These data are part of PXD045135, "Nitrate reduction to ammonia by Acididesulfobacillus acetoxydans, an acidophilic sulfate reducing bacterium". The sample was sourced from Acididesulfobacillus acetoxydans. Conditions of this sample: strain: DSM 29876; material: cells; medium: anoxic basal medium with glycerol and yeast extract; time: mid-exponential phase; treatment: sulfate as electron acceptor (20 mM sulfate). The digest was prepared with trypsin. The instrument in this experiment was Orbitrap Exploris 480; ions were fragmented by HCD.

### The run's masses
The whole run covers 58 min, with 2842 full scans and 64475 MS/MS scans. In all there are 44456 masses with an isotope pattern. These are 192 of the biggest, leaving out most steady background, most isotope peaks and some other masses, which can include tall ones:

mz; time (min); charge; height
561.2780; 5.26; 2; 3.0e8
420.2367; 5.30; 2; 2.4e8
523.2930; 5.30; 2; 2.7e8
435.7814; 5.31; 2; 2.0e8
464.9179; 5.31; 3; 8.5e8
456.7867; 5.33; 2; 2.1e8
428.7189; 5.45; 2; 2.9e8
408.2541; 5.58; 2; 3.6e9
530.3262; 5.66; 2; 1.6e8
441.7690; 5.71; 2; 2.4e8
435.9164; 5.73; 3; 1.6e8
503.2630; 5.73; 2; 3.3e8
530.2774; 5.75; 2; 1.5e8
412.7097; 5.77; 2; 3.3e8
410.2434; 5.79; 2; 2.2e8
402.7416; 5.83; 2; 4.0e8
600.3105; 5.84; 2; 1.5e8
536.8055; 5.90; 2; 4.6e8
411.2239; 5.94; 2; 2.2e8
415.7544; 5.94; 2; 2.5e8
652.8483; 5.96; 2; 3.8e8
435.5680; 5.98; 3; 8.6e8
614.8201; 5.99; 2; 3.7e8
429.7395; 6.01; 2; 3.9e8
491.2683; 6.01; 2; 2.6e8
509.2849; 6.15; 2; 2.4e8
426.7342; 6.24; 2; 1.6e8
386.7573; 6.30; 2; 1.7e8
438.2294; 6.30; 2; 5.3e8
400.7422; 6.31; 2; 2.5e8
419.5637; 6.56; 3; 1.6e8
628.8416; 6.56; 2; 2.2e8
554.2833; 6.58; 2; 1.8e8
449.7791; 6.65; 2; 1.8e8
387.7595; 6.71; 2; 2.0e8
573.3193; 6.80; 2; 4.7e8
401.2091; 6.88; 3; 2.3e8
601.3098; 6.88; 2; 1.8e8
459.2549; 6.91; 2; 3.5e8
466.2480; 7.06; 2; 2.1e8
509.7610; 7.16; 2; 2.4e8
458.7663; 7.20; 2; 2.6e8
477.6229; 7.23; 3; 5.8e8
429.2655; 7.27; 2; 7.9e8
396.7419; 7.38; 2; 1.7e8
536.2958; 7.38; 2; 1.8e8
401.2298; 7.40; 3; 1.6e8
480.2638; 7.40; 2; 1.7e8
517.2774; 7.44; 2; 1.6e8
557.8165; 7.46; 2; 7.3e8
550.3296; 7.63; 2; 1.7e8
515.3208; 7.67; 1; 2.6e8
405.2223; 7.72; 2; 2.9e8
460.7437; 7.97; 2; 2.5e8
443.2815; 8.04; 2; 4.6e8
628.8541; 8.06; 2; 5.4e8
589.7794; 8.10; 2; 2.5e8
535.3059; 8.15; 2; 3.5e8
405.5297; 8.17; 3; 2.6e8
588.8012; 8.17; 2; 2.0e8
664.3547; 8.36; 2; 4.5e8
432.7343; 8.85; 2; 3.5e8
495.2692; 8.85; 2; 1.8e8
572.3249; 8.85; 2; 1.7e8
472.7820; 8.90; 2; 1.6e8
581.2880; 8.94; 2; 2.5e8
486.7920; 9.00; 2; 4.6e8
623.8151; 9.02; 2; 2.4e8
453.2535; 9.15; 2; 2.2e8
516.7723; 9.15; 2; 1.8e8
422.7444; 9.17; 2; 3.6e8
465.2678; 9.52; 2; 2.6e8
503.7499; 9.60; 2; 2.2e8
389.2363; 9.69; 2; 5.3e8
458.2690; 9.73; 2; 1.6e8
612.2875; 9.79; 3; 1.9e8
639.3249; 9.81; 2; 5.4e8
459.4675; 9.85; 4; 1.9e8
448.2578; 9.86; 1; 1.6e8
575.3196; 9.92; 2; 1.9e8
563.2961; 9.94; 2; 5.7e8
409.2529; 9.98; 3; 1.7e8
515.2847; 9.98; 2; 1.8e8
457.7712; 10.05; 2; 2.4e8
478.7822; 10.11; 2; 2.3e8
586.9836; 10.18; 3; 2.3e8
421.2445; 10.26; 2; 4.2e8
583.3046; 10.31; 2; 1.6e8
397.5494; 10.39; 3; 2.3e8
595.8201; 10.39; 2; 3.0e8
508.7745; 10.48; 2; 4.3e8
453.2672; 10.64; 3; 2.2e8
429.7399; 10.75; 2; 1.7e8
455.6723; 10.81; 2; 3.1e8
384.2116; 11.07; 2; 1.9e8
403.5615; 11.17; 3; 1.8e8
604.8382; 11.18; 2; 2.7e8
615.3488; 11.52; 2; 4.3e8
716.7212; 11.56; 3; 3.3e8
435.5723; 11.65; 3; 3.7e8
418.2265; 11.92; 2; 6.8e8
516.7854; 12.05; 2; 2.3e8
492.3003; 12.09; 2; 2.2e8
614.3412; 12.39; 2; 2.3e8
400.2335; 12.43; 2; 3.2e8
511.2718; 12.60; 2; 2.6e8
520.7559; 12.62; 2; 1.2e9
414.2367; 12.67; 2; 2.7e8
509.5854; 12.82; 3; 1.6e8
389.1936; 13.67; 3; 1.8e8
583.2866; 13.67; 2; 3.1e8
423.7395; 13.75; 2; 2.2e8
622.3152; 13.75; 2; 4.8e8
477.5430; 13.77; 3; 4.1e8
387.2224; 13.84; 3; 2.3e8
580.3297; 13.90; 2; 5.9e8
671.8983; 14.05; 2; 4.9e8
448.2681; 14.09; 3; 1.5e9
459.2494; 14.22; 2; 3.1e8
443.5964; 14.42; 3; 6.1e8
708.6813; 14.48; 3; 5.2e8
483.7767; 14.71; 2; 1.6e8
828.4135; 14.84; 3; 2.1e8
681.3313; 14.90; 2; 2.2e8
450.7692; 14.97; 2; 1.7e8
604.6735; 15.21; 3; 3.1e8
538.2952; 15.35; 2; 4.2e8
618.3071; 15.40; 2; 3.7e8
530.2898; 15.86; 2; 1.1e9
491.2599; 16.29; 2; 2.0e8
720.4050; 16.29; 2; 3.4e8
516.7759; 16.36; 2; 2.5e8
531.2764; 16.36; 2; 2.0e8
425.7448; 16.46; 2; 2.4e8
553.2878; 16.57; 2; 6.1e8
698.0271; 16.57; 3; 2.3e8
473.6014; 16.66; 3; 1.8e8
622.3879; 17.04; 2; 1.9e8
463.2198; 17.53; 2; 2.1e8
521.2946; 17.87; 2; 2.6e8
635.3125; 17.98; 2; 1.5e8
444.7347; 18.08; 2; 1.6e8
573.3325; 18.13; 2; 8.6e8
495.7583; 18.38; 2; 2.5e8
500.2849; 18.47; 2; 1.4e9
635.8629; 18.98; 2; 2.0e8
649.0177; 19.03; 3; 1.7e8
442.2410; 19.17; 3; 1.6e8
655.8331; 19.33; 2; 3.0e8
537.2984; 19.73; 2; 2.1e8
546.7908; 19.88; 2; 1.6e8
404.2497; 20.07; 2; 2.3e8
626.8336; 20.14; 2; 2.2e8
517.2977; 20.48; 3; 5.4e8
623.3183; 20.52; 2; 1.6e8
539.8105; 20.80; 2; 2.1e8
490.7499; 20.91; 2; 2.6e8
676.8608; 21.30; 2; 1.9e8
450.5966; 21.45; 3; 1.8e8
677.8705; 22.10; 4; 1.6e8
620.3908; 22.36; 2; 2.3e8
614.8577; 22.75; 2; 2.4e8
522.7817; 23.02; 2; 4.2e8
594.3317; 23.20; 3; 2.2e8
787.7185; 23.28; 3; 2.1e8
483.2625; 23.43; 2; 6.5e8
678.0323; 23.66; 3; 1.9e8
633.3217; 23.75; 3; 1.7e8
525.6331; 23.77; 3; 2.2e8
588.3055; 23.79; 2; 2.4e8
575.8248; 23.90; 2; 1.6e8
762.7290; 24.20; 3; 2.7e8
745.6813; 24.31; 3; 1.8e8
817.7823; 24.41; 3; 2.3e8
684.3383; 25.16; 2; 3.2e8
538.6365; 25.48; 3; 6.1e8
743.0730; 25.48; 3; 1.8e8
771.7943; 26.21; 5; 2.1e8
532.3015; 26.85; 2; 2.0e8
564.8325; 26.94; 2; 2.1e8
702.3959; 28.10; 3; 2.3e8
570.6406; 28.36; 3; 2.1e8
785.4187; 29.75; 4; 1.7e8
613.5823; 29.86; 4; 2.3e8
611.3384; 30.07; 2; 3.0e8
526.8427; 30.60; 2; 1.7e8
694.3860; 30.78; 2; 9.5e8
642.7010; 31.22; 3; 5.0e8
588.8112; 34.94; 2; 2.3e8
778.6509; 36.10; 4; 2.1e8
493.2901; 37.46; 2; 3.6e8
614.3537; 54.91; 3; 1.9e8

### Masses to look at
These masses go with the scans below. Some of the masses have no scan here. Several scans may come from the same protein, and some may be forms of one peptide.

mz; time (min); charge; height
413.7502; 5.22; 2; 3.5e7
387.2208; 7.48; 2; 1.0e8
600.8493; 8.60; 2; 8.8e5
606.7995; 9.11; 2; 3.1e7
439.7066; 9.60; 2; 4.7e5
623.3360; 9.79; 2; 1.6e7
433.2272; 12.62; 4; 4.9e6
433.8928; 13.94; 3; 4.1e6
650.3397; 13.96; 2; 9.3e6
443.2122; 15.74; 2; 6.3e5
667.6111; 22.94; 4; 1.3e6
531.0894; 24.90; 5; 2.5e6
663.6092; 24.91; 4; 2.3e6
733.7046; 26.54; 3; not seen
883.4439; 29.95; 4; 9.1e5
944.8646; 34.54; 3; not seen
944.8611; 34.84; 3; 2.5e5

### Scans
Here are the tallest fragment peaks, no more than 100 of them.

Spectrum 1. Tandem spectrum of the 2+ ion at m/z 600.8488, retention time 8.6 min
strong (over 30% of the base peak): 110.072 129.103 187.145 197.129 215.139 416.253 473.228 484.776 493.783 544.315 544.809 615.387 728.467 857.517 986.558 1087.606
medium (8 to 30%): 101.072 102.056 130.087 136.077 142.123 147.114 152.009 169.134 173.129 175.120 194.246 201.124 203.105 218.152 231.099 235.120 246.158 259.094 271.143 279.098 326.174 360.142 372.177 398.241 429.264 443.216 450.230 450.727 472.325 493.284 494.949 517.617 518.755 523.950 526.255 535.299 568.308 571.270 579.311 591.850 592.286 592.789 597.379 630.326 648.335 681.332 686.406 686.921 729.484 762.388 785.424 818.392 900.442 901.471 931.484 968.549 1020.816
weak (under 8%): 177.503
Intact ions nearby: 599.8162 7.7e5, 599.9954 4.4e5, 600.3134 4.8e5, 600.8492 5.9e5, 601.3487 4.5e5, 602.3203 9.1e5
Interpreted peaks: 147.114 -> y1 +K, 218.152 -> y2 +A, 416.253 -> y4 +PT, 615.387 -> y6 +AK, 728.467 -> y7 +L, 857.517 -> y8 +E, 429.264 -> y8++, 986.558 -> y9 +E, 493.783 -> y9++, 1087.606 -> y10 +T, 215.139 -> b2 +LT, 473.228 -> b4 +EE, 129.103 -> y1-H2O, 130.087 -> y1-NH3, 201.124 -> y2-NH3, 398.241 -> y4-H2O, 597.379 -> y6-H2O, 968.549 -> y9-H2O, 484.776 -> y9-H2O++, 535.299 -> y10-H2O++, 197.129 -> b2-H2O, 326.174 -> b3-H2O, 187.145 -> a2, 591.850 -> p-H2O++, 203.105 -> TE-CO internal, 231.099 -> TE internal, 259.094 -> EE internal, 360.142 -> TEE internal, 372.177 -> EEL internal, 443.216 -> EELA internal, 102.056 -> E immonium
ID: LTEELAKPTAK (prob. 99%)
Source protein: CobQ/CobB/MinD/ParA nucleotide binding domain protein (DEACI_4122, A0A8S0WAB2)
Likely also present: AAQLHYQGTGR/2 at m/z 601.31, with 175.120 -> y1, 271.143 -> b3, 681.332 -> y6, 818.392 -> y7, 931.484 -> y8

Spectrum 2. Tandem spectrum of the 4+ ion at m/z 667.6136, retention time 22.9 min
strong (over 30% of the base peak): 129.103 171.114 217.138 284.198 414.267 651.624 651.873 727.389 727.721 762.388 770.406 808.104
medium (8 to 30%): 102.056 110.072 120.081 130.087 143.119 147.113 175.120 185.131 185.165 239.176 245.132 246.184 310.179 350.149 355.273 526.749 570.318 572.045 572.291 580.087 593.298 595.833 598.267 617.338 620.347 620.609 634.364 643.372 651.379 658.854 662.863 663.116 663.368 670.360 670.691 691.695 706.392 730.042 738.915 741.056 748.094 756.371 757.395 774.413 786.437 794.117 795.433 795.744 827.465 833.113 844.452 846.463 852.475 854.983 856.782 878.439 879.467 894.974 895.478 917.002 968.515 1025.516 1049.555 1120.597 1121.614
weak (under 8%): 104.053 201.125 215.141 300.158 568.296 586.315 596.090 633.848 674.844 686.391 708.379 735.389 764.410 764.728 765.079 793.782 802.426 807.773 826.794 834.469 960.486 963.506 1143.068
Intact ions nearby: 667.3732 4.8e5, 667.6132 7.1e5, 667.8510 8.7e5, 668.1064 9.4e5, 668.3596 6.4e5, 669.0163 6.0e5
Interpreted peaks: 175.120 -> y1 +R, 634.364 -> y5, 1049.555 -> y9, 1120.597 -> y10 +A, 617.338 -> y11++ +I, 674.844 -> y12++ +D, 738.915 -> y13++ +K, 844.452 -> y15++ +PN, 894.974 -> y16++ +T, 968.515 -> y17++ +F, 691.695 -> y18+++ +H, 730.042 -> y19+++ +D, 1143.068 -> y20++ +P, 762.388 -> y20+++, 833.113 -> y22+++ +LV, 856.782 -> y23+++ +A, 171.114 -> b2 +VA, 284.198 -> b3 +L, 879.467 -> b8, 774.413 -> b14++, 143.119 -> a2, 663.116 -> p-H2O++++, 300.158 -> DIA internal, 350.149 -> PDH internal, 598.267 -> PDHFT internal, 102.056 -> E immonium, 104.053 -> M immonium, 110.072 -> H immonium, 120.081 -> F immonium, 663.368 -> p-H2O++++ isotope, 895.478 -> y16++ isotope
ID: VALVPDHFTPNKDIASAEQAKLM[+15.9949]R (prob. 90%)
Source protein: 3-isopropylmalate dehydratase large subunit (leuC, A0A8S0XXE3)

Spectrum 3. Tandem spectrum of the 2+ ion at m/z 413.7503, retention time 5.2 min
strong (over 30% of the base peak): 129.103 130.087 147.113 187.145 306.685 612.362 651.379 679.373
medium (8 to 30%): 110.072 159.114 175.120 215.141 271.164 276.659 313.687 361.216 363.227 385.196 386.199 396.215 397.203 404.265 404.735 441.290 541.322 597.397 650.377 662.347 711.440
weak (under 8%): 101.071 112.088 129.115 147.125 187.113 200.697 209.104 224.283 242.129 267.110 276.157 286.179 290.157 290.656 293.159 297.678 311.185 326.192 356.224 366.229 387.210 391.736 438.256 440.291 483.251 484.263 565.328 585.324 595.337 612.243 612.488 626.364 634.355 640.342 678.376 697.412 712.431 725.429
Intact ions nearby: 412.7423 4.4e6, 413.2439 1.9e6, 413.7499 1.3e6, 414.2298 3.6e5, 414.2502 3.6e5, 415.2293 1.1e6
Interpreted peaks: 175.120 -> y1 +R, 404.265 -> y3 +TK, 541.322 -> y4 +H, 271.164 -> y4++, 612.362 -> y5 +A, 306.685 -> y5++, 363.227 -> y6++ +I, 215.141 -> b2 +TI, 286.179 -> b3 +A, 595.337 -> y5-NH3, 297.678 -> y5-H2O++, 187.145 -> a2, 209.104 -> AH internal, 110.072 -> H immonium, 112.088 -> R-NH3 immonium, 129.115 -> R immonium
ID: TIAHTKR (prob. 95%)
Source protein: Small ribosomal subunit protein uS17 (rpsQ, A0A8S0X3J5)

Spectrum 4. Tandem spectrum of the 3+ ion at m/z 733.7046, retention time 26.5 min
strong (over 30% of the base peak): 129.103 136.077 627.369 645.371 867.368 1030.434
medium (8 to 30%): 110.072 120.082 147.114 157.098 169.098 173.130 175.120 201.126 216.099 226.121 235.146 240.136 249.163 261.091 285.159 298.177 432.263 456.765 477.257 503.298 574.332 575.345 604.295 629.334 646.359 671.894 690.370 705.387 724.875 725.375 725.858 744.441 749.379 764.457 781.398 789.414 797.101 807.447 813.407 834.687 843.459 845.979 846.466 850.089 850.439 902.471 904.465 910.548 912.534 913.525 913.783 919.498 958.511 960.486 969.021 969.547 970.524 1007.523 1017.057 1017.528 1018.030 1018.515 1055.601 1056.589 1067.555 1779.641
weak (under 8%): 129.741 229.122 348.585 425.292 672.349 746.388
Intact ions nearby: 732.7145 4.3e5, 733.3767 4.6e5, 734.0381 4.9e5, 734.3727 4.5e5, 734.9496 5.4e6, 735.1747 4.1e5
Interpreted peaks: 175.120 -> y1 +R, 432.263 -> y4 +SAV, 503.298 -> y5 +A, 574.332 -> y6 +A, 645.371 -> y7 +A, 744.441 -> y8 +V, 912.534 -> y10 +PA, 456.765 -> y10++, 969.547 -> y11 +G, 1056.589 -> y12 +S, 867.368 -> b8, 1030.434 -> b9 +Y, 627.369 -> y7-H2O, 226.121 -> GPA internal, 110.072 -> H immonium, 136.077 -> Y immonium
ID: MGHPESEVYLSGPAVAAASAVR (prob. 99%)
Source protein: 3-isopropylmalate dehydratase large subunit (leuC, A0A8S0XXE3)

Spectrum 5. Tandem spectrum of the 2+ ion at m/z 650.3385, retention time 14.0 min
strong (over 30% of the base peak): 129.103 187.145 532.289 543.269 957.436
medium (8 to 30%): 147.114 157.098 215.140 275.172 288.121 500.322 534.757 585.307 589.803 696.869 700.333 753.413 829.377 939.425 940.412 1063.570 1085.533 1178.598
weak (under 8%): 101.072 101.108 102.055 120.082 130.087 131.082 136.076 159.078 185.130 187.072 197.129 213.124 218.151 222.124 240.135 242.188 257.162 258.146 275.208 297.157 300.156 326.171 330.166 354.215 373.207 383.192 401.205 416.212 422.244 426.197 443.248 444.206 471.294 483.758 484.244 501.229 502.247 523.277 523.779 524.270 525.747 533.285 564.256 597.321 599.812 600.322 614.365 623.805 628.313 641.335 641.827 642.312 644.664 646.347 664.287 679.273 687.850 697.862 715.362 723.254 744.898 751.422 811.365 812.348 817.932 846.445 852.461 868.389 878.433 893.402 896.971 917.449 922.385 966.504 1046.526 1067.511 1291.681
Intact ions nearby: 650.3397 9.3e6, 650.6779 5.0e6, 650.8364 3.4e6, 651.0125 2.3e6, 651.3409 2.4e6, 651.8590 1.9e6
Interpreted peaks: 147.114 -> y1 +K, 218.151 -> y2 +A, 275.172 -> y3 +G, 422.244 -> y4 +F, 585.307 -> y5 +Y, 700.333 -> y6 +D, 829.377 -> y7 +E, 957.436 -> y8 +Q, 1085.533 -> y9 +K, 543.269 -> y9++, 599.812 -> y10++ +L, 215.140 -> b2 +TL, 471.294 -> b4 +KQ, 715.362 -> b6 +ED, 878.433 -> b7 +Y, 129.103 -> y1-H2O, 130.087 -> y1-NH3, 257.162 -> y3-H2O, 258.146 -> y3-NH3, 811.365 -> y7-H2O, 812.348 -> y7-NH3, 939.425 -> y8-H2O, 940.412 -> y8-NH3, 534.757 -> y9-NH3++, 197.129 -> b2-H2O, 187.145 -> a2, 641.335 -> p-H2O++, 641.827 -> p-NH3++, 242.188 -> LK internal, 501.229 -> KQED internal, 101.072 -> Q immonium, 101.108 -> K immonium, 102.055 -> E immonium, 120.082 -> F immonium, 136.076 -> Y immonium
ID: TLKQEDYFGAK (prob. 99%)
Source protein: CobQ/CobB/MinD/ParA nucleotide binding domain protein (DEACI_4122, A0A8S0WAB2)
Likely also present: GVTGEITIDPNTHNPQKK/3 at m/z 650.34, with 157.098 -> b2, 275.208 -> y2, 500.322 -> y4, 614.365 -> y5, 751.422 -> y6, 1063.570 -> y9, 1178.598 -> y10, 1291.681 -> y11

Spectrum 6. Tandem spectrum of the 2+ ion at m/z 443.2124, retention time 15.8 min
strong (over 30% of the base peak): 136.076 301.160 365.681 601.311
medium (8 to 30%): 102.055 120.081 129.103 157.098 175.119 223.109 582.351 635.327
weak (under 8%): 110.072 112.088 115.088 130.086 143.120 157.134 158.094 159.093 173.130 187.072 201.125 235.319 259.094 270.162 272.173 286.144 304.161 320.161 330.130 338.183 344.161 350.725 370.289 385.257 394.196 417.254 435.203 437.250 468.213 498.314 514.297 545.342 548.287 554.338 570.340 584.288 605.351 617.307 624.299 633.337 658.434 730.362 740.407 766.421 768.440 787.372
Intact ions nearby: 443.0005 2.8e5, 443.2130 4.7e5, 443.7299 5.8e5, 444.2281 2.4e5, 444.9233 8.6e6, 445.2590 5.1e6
Interpreted peaks: 175.119 -> y1 +R, 304.161 -> y2 +E, 435.203 -> y3 +M, 548.287 -> y4 +L, 635.327 -> y5 +S, 158.094 -> y1-NH3, 617.307 -> y5-H2O, 223.109 -> a2, 102.055 -> E immonium, 112.088 -> R-NH3 immonium, 136.076 -> Y immonium
ID: SYSLMER (prob. 90%)
Source protein: HTH-type transcriptional regulatory protein TyrR (DEACI_2476, A0A8S0Y3K2)

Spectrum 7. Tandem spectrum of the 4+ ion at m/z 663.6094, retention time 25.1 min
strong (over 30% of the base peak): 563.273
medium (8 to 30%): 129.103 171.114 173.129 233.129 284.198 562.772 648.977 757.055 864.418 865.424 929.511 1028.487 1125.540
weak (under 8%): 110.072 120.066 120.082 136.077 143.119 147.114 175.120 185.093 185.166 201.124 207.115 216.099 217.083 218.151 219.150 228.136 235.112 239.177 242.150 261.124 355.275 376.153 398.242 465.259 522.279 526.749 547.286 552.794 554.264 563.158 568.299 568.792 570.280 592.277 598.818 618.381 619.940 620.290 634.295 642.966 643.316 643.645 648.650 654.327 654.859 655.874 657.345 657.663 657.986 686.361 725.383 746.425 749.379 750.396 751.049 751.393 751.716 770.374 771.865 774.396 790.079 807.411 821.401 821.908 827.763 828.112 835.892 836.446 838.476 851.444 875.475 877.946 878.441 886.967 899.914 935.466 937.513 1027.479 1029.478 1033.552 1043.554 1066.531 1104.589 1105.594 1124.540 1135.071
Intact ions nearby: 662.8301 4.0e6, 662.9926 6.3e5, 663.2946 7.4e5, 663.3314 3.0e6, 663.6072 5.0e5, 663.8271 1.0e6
Relative to scan 2, the neutral mass is about 16.02 Da lighter. Shared peaks include scan 2's b2, b3 and y1. Shifted by that mass, divided by the ion's charge: scan 2's y9 to 1033.552, y10 to 1104.589, y15++ to 836.446, y16++ to 886.967, y18+++ to 686.361.
Interpreted peaks: 175.120 -> y1 +R, 618.381 -> y5, 746.425 -> y6 +Q, 875.475 -> y7 +E, 1033.552 -> y9 +SA, 1104.589 -> y10 +A, 552.794 -> y10++, 836.446 -> y15++, 886.967 -> y16++ +T, 686.361 -> y18+++ +HF, 1135.071 -> y20++ +PD, 757.055 -> y20+++, 790.079 -> y21+++ +V, 827.763 -> y22+++ +L, 851.444 -> y23+++ +A, 171.114 -> b2 +VA, 284.198 -> b3 +L, 878.441 -> y16-NH3++, 143.119 -> a2, 110.072 -> H immonium, 120.082 -> F immonium, 1105.594 -> y10 isotope
ID: VALVPDHFTPNKDIASAEQAKLMR (prob. 99%)
Source protein: 3-isopropylmalate dehydratase large subunit (leuC, A0A8S0XXE3)

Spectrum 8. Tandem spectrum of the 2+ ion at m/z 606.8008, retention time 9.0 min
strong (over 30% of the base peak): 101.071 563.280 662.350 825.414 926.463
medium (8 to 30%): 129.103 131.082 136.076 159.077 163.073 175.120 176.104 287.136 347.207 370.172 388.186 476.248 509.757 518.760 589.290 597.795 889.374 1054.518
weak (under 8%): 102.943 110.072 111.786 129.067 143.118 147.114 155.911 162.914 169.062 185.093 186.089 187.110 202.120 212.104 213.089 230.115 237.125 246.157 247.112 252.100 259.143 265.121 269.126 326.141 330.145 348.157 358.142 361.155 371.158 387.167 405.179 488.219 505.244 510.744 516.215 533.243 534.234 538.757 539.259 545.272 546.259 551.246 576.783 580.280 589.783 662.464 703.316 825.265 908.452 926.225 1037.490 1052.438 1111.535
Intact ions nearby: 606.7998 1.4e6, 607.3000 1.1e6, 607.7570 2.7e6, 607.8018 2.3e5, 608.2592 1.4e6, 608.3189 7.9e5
Interpreted peaks: 175.120 -> y1 +R, 246.157 -> y2 +A, 347.207 -> y3 +T, 476.248 -> y4 +E, 563.280 -> y5 +S, 662.350 -> y6 +V, 825.414 -> y7 +Y, 926.463 -> y8 +T, 1054.518 -> y9 +Q, 1111.535 -> y10 +G, 159.077 -> b2 +TG, 287.136 -> b3 +Q, 388.186 -> b4 +T, 551.246 -> b5 +Y, 545.272 -> y5-H2O, 546.259 -> y5-NH3, 908.452 -> y8-H2O, 1037.490 -> y9-NH3, 518.760 -> y9-H2O++, 269.126 -> b3-H2O, 370.172 -> b4-H2O, 371.158 -> b4-NH3, 533.243 -> b5-H2O, 131.082 -> a2, 259.143 -> a3, 597.795 -> p-H2O++, 186.089 -> GQ internal, 187.110 -> VS internal, 202.120 -> QT-CO internal, 212.104 -> QT-H2O internal, 230.115 -> QT internal, 237.125 -> TY-CO internal, 265.121 -> TY internal, 101.071 -> Q immonium, 136.076 -> Y immonium
ID: TGQTYVSETAR (prob. 99%)
Source protein: CobQ/CobB/MinD/ParA nucleotide binding domain protein (DEACI_4122, A0A8S0WAB2)

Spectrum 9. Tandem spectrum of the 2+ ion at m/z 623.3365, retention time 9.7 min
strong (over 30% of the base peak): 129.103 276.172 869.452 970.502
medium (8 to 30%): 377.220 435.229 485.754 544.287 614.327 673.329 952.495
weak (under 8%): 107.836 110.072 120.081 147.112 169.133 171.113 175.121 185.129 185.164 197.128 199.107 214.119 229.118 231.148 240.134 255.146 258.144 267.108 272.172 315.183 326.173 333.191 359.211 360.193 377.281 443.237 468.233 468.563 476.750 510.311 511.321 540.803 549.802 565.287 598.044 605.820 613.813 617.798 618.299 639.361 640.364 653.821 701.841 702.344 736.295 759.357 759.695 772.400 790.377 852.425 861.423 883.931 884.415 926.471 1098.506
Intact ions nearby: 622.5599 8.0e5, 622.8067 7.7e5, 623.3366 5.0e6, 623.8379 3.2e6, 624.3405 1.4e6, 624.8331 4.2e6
Interpreted peaks: 175.121 -> y1 +R, 272.172 -> y2 +P, 443.237 -> y4 +GN, 544.287 -> y5 +T, 673.329 -> y6 +E, 772.400 -> y7 +V, 869.452 -> y8 +P, 435.229 -> y8++, 970.502 -> y9 +T, 485.754 -> y9++, 549.802 -> y10++ +K, 276.172 -> b2 +FK, 377.220 -> b3 +T, 255.146 -> y2-NH3, 852.425 -> y8-NH3, 952.495 -> y9-H2O, 476.750 -> y9-H2O++, 359.211 -> b3-H2O, 360.193 -> b3-NH3, 614.327 -> p-H2O++, 169.133 -> PV-CO internal, 171.113 -> TP-CO internal, 197.128 -> PV internal, 199.107 -> TP internal, 229.118 -> VE internal, 326.173 -> PVE internal, 120.081 -> F immonium
ID: FKTPVETGNPR (prob. 99%)
Source protein: CobQ/CobB/MinD/ParA nucleotide binding domain protein (DEACI_4122, A0A8S0WAB2)

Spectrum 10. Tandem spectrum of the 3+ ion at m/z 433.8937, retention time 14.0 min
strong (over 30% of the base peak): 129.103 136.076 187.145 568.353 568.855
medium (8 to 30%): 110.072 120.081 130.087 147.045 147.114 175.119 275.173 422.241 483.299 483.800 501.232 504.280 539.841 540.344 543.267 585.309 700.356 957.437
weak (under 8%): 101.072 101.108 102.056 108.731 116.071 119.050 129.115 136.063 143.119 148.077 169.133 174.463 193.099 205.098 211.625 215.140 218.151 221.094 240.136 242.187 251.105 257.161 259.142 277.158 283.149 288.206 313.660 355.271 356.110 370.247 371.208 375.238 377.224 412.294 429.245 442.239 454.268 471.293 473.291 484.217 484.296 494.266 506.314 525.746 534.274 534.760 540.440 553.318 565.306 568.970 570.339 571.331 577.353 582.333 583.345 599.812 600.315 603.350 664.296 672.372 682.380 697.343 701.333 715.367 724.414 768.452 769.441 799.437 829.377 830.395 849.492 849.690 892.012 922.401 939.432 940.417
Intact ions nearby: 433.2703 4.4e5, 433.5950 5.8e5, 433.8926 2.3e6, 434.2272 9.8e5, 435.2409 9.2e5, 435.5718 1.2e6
Same neutral mass as scan 5, in a different charge state and at about the same time. The peaks in common include that scan's y2, y3, y4, y5, y7, y8, y9++ and y10++.
Interpreted peaks: 147.114 -> y1 +K, 218.151 -> y2 +A, 275.173 -> y3 +G, 422.241 -> y4 +F, 211.625 -> y4++, 585.309 -> y5 +Y, 829.377 -> y7 +ED, 957.437 -> y8 +Q, 543.267 -> y9++ +K, 599.812 -> y10++ +L, 215.140 -> b2 +TL, 471.293 -> b4 +KQ, 715.367 -> b6 +ED, 129.103 -> y1-H2O, 130.087 -> y1-NH3, 257.161 -> y3-H2O, 939.432 -> y8-H2O, 940.417 -> y8-NH3, 534.760 -> y9-NH3++, 454.268 -> b4-NH3, 582.333 -> b5-H2O, 187.145 -> a2, 370.247 -> LKQ internal, 501.232 -> KQED internal, 101.072 -> Q immonium, 101.108 -> K immonium, 102.056 -> E immonium, 120.081 -> F immonium, 136.076 -> Y immonium, 600.315 -> y10++ isotope
ID: TLKQEDYFGAK (prob. 99%)
Source protein: CobQ/CobB/MinD/ParA nucleotide binding domain protein (DEACI_4122, A0A8S0WAB2)

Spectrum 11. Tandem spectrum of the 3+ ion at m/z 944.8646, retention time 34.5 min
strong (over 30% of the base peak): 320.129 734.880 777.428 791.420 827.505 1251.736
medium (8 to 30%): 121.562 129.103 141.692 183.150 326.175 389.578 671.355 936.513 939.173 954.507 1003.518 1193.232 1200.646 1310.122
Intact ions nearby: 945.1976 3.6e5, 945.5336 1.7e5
Interpreted peaks: 827.505 -> y8, 1251.736 -> y12, 320.129 -> b3 +SMT, 734.880 -> b14++, 791.420 -> b15++ +L, 129.103 -> y1-H2O, 939.173 -> p-NH3+++
ID: SMTITEKILADHAGLPEVVPGQLITAK (prob. 60%)
Source protein: 3-isopropylmalate dehydratase large subunit (leuC, A0A8S0XXE3), if the peptide is right

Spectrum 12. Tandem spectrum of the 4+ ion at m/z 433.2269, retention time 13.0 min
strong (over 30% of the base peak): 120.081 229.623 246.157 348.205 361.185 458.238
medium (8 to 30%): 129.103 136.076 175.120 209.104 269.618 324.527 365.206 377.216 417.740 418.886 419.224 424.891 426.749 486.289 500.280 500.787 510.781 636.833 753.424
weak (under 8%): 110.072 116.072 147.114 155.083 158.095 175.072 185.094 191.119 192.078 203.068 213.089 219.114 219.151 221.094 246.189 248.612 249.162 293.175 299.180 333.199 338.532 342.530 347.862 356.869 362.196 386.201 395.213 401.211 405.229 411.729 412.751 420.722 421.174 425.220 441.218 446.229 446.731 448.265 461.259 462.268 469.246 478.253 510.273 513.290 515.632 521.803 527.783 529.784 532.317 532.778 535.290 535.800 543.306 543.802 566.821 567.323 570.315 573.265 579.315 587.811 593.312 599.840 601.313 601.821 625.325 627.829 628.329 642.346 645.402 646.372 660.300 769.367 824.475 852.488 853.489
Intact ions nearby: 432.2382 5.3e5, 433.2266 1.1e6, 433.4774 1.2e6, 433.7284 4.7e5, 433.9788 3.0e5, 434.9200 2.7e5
Interpreted peaks: 175.120 -> y1 +R, 246.157 -> y2 +A, 361.185 -> y3 +D, 458.238 -> y4 +P, 229.623 -> y4++, 573.265 -> y5 +D, 660.300 -> y6 +S, 209.104 -> b2 +AH, 365.206 -> b3 +R, 625.325 -> b5 +PY, 753.424 -> b6 +K, 377.216 -> b6++, 852.488 -> b7 +V, 426.749 -> b7++, 500.280 -> b8++ +F, 535.800 -> b9++ +A, 579.315 -> b10++ +S, 636.833 -> b11++ +D, 424.891 -> b11+++, 158.095 -> y1-NH3, 417.740 -> b7-H2O++, 570.315 -> b10-H2O++, 627.829 -> b11-H2O++, 175.072 -> SD-CO internal, 185.094 -> DP-CO internal, 191.119 -> FA-CO internal, 203.068 -> SD internal, 213.089 -> DP internal, 219.114 -> FA internal, 421.174 -> FASD internal, 110.072 -> H immonium, 120.081 -> F immonium, 136.076 -> Y immonium, 500.787 -> b8++ isotope, 628.329 -> b11-H2O++ isotope
ID: AHRPYKVFASDPDAR (prob. 99%)
Source protein: 3-isopropylmalate dehydratase large subunit (leuC, A0A8S0XXE3)

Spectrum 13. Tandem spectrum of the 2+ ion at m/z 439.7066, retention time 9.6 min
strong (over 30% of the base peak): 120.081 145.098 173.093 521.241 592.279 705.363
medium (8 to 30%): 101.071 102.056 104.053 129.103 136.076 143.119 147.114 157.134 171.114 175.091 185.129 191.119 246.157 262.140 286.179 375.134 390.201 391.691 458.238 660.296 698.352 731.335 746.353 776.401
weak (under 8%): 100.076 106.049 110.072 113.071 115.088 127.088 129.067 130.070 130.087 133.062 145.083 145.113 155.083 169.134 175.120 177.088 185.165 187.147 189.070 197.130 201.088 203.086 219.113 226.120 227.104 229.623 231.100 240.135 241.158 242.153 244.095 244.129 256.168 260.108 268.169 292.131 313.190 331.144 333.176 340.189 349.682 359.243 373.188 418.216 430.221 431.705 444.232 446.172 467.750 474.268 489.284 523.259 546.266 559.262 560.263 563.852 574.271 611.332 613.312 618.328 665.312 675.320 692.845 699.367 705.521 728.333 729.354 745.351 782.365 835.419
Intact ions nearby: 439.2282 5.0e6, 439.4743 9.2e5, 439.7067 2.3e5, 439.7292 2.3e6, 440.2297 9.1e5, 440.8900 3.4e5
Interpreted peaks: 175.120 -> y1 +R, 246.157 -> y2 +A, 458.238 -> y4 +PD, 229.623 -> y4++, 660.296 -> y6 +SD, 731.335 -> y7 +A, 219.113 -> b2 +FA, 191.119 -> a2, 120.081 -> F immonium
ID: FASDPDAR (prob. 45%)
Source protein: 3-isopropylmalate dehydratase large subunit (leuC, A0A8S0XXE3), if the peptide is right

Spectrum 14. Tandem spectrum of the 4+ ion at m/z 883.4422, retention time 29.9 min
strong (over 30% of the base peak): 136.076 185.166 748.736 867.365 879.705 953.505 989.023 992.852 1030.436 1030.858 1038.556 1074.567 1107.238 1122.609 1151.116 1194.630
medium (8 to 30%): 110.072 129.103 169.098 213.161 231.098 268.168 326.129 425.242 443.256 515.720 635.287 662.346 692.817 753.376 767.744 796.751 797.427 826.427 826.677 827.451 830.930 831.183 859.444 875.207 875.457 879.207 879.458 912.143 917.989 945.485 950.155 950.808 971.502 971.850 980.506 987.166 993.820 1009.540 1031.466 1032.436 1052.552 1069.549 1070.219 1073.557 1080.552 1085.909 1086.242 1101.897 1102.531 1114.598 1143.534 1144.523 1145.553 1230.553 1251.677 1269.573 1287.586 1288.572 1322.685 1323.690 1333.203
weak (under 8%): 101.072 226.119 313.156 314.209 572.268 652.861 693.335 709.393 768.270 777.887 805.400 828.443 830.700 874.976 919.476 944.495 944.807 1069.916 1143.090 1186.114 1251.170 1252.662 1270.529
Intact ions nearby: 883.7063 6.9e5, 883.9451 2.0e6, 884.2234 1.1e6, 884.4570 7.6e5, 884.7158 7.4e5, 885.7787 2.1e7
Against scan 4, this peptide measures about 1331.65 Da heavier. Recurring here: that scan's b8 and b9. Moved by the same mass, divided by the ion's charge: that scan's y10++ to 1122.609 (y23++ here).
Interpreted peaks: 827.451 -> y8, 917.989 -> y18++, 953.505 -> y19++ +A, 989.023 -> y20++ +A, 1038.556 -> y21++ +V, 1122.609 -> y23++ +PA, 748.736 -> y23+++, 1151.116 -> y24++ +G, 767.744 -> y24+++, 1194.630 -> y25++ +S, 796.751 -> y25+++, 1251.170 -> y26++ +L, 326.129 -> b3 +MGH, 867.365 -> b8, 1030.436 -> b9 +Y, 515.720 -> b9++, 1143.534 -> b10 +L, 572.268 -> b10++, 1230.553 -> b11 +S, 1287.586 -> b12 +G, 692.817 -> b13++ +P, 944.495 -> y19-H2O++, 980.506 -> y20-NH3++, 1186.114 -> y25-NH3++, 1323.690 -> y27-H2O++, 1269.573 -> b12-H2O, 635.287 -> b12-H2O++, 169.098 -> PA internal, 226.119 -> GPA internal, 268.168 -> PAV internal, 110.072 -> H immonium, 136.076 -> Y immonium, 1251.677 -> y26++ isotope
ID: MGHPESEVYLSGPAVAAASAVRGEISHPREVVGNG (prob. 90%)
Source protein: 3-isopropylmalate dehydratase large subunit (leuC, A0A8S0XXE3)

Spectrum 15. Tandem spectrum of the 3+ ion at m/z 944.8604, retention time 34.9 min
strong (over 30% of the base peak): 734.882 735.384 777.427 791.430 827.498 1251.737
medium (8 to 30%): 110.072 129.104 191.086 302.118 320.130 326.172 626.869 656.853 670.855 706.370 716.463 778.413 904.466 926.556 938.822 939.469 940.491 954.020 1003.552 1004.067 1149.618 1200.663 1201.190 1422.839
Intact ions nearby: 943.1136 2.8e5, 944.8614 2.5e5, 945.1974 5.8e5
Interpreted peaks: 827.498 -> y8, 926.556 -> y9 +V, 1251.737 -> y12 +PEV, 1200.663 -> y23++, 320.130 -> b3 +SMT, 904.466 -> b8, 670.855 -> b12++, 706.370 -> b13++ +A, 734.882 -> b14++ +G, 791.430 -> b15++ +L, 954.020 -> b18++ +PEV, 1003.552 -> b19++ +V, 129.104 -> y1-H2O, 302.118 -> b3-H2O, 191.086 -> a2, 326.172 -> PEV internal, 110.072 -> H immonium, 735.384 -> b14++ isotope
ID: SMTITEKILADHAGLPEVVPGQLITAK (prob. 90%)
Source protein: 3-isopropylmalate dehydratase large subunit (leuC, A0A8S0XXE3)

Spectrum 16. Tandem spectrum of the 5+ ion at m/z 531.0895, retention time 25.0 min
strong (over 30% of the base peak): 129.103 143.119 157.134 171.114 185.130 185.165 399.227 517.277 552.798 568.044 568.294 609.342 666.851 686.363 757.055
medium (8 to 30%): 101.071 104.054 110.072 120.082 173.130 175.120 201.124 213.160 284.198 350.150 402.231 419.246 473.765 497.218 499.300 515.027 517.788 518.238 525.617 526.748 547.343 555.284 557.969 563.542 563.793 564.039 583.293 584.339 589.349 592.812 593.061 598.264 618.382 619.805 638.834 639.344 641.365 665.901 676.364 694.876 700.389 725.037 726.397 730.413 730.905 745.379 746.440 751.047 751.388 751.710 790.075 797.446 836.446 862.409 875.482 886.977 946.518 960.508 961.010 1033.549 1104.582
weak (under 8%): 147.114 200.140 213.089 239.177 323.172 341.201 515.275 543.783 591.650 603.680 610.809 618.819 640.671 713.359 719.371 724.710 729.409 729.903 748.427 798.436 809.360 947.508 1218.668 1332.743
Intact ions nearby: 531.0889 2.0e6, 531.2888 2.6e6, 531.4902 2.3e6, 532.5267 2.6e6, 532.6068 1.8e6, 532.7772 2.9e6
Same neutral mass as scan 7, at another charge and at about the same time. Shared peaks include scan 7's y9, y10, y10++, y15++, y16++, y18+++, y20+++ and y21+++.
Interpreted peaks: 175.120 -> y1 +R, 419.246 -> y3 +LM, 547.343 -> y4 +K, 618.382 -> y5 +A, 746.440 -> y6 +Q, 875.482 -> y7 +E, 946.518 -> y8 +A, 473.765 -> y8++, 1033.549 -> y9 +S, 517.277 -> y9++, 1104.582 -> y10 +A, 552.798 -> y10++, 609.342 -> y11++ +I, 666.851 -> y12++ +D, 730.905 -> y13++ +K, 525.617 -> y14+++ +N, 836.446 -> y15++ +P, 557.969 -> y15+++, 886.977 -> y16++ +T, 591.650 -> y16+++, 960.508 -> y17++ +F, 640.671 -> y17+++, 686.363 -> y18+++ +H, 724.710 -> y19+++ +D, 757.055 -> y20+++ +P, 790.075 -> y21+++ +V, 171.114 -> b2 +VA, 284.198 -> b3 +L, 729.409 -> y6-NH3, 543.783 -> y10-H2O++, 143.119 -> a2, 157.134 -> AL-CO internal, 185.130 -> AL internal, 185.165 -> LV-CO internal, 200.140 -> AK internal, 213.089 -> PD internal, 213.160 -> LV internal, 350.150 -> PDH internal, 497.218 -> PDHF internal, 598.264 -> PDHFT internal, 101.071 -> Q immonium, 104.054 -> M immonium, 110.072 -> H immonium, 120.082 -> F immonium, 725.037 -> y19+++ isotope, 961.010 -> y17++ isotope
ID: VALVPDHFTPNKDIASAEQAKLMR (prob. 99%)
Source protein: 3-isopropylmalate dehydratase large subunit (leuC, A0A8S0XXE3)

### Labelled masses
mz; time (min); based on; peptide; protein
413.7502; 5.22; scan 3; TIAHTKR; rpsQ
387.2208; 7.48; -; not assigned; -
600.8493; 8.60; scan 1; LTEELAKPTAK; CobQ/CobB/MinD/ParA nucleotide binding domain protein (A0A8S0WAB2)
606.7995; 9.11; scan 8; TGQTYVSETAR; CobQ/CobB/MinD/ParA nucleotide binding domain protein (A0A8S0WAB2)
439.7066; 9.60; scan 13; FASDPDAR (only a guess); leuC, if the peptide is right
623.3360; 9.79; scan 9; FKTPVETGNPR; CobQ/CobB/MinD/ParA nucleotide binding domain protein (A0A8S0WAB2)
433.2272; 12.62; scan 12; AHRPYKVFASDPDAR; leuC
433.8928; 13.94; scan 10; TLKQEDYFGAK; CobQ/CobB/MinD/ParA nucleotide binding domain protein (A0A8S0WAB2)
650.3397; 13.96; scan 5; TLKQEDYFGAK; CobQ/CobB/MinD/ParA nucleotide binding domain protein (A0A8S0WAB2)
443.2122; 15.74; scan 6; SYSLMER; HTH-type transcriptional regulatory protein TyrR (A0A8S0Y3K2)
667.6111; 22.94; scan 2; VALVPDHFTPNKDIASAEQAKLM[+15.9949]R; leuC
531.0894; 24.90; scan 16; VALVPDHFTPNKDIASAEQAKLMR; leuC
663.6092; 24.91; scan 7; VALVPDHFTPNKDIASAEQAKLMR; leuC
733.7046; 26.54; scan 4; MGHPESEVYLSGPAVAAASAVR; leuC
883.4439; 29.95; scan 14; MGHPESEVYLSGPAVAAASAVRGEISHPREVVGNG; leuC
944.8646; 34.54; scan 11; SMTITEKILADHAGLPEVVPGQLITAK (uncertain); leuC, if the peptide is right
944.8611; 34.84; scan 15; SMTITEKILADHAGLPEVVPGQLITAK; leuC

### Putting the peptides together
- Scans 1, 5, 8, 9 and 10: 4 peptides of CobQ/CobB/MinD/ParA nucleotide binding domain protein (DEACI_4122, A0A8S0WAB2). These scans cover residues 49-59, 116-126, 257-267 and 279-289 of its 290 residues.
- Scans 2, 4, 7, 12, 14, 15 and 16: 5 peptides of 3-isopropylmalate dehydratase large subunit (leuC, A0A8S0XXE3). These scans cover residues 2-28, 60-83, 243-257 and 390-424 of its 424 residues. Scans 11 and 13 may belong here too.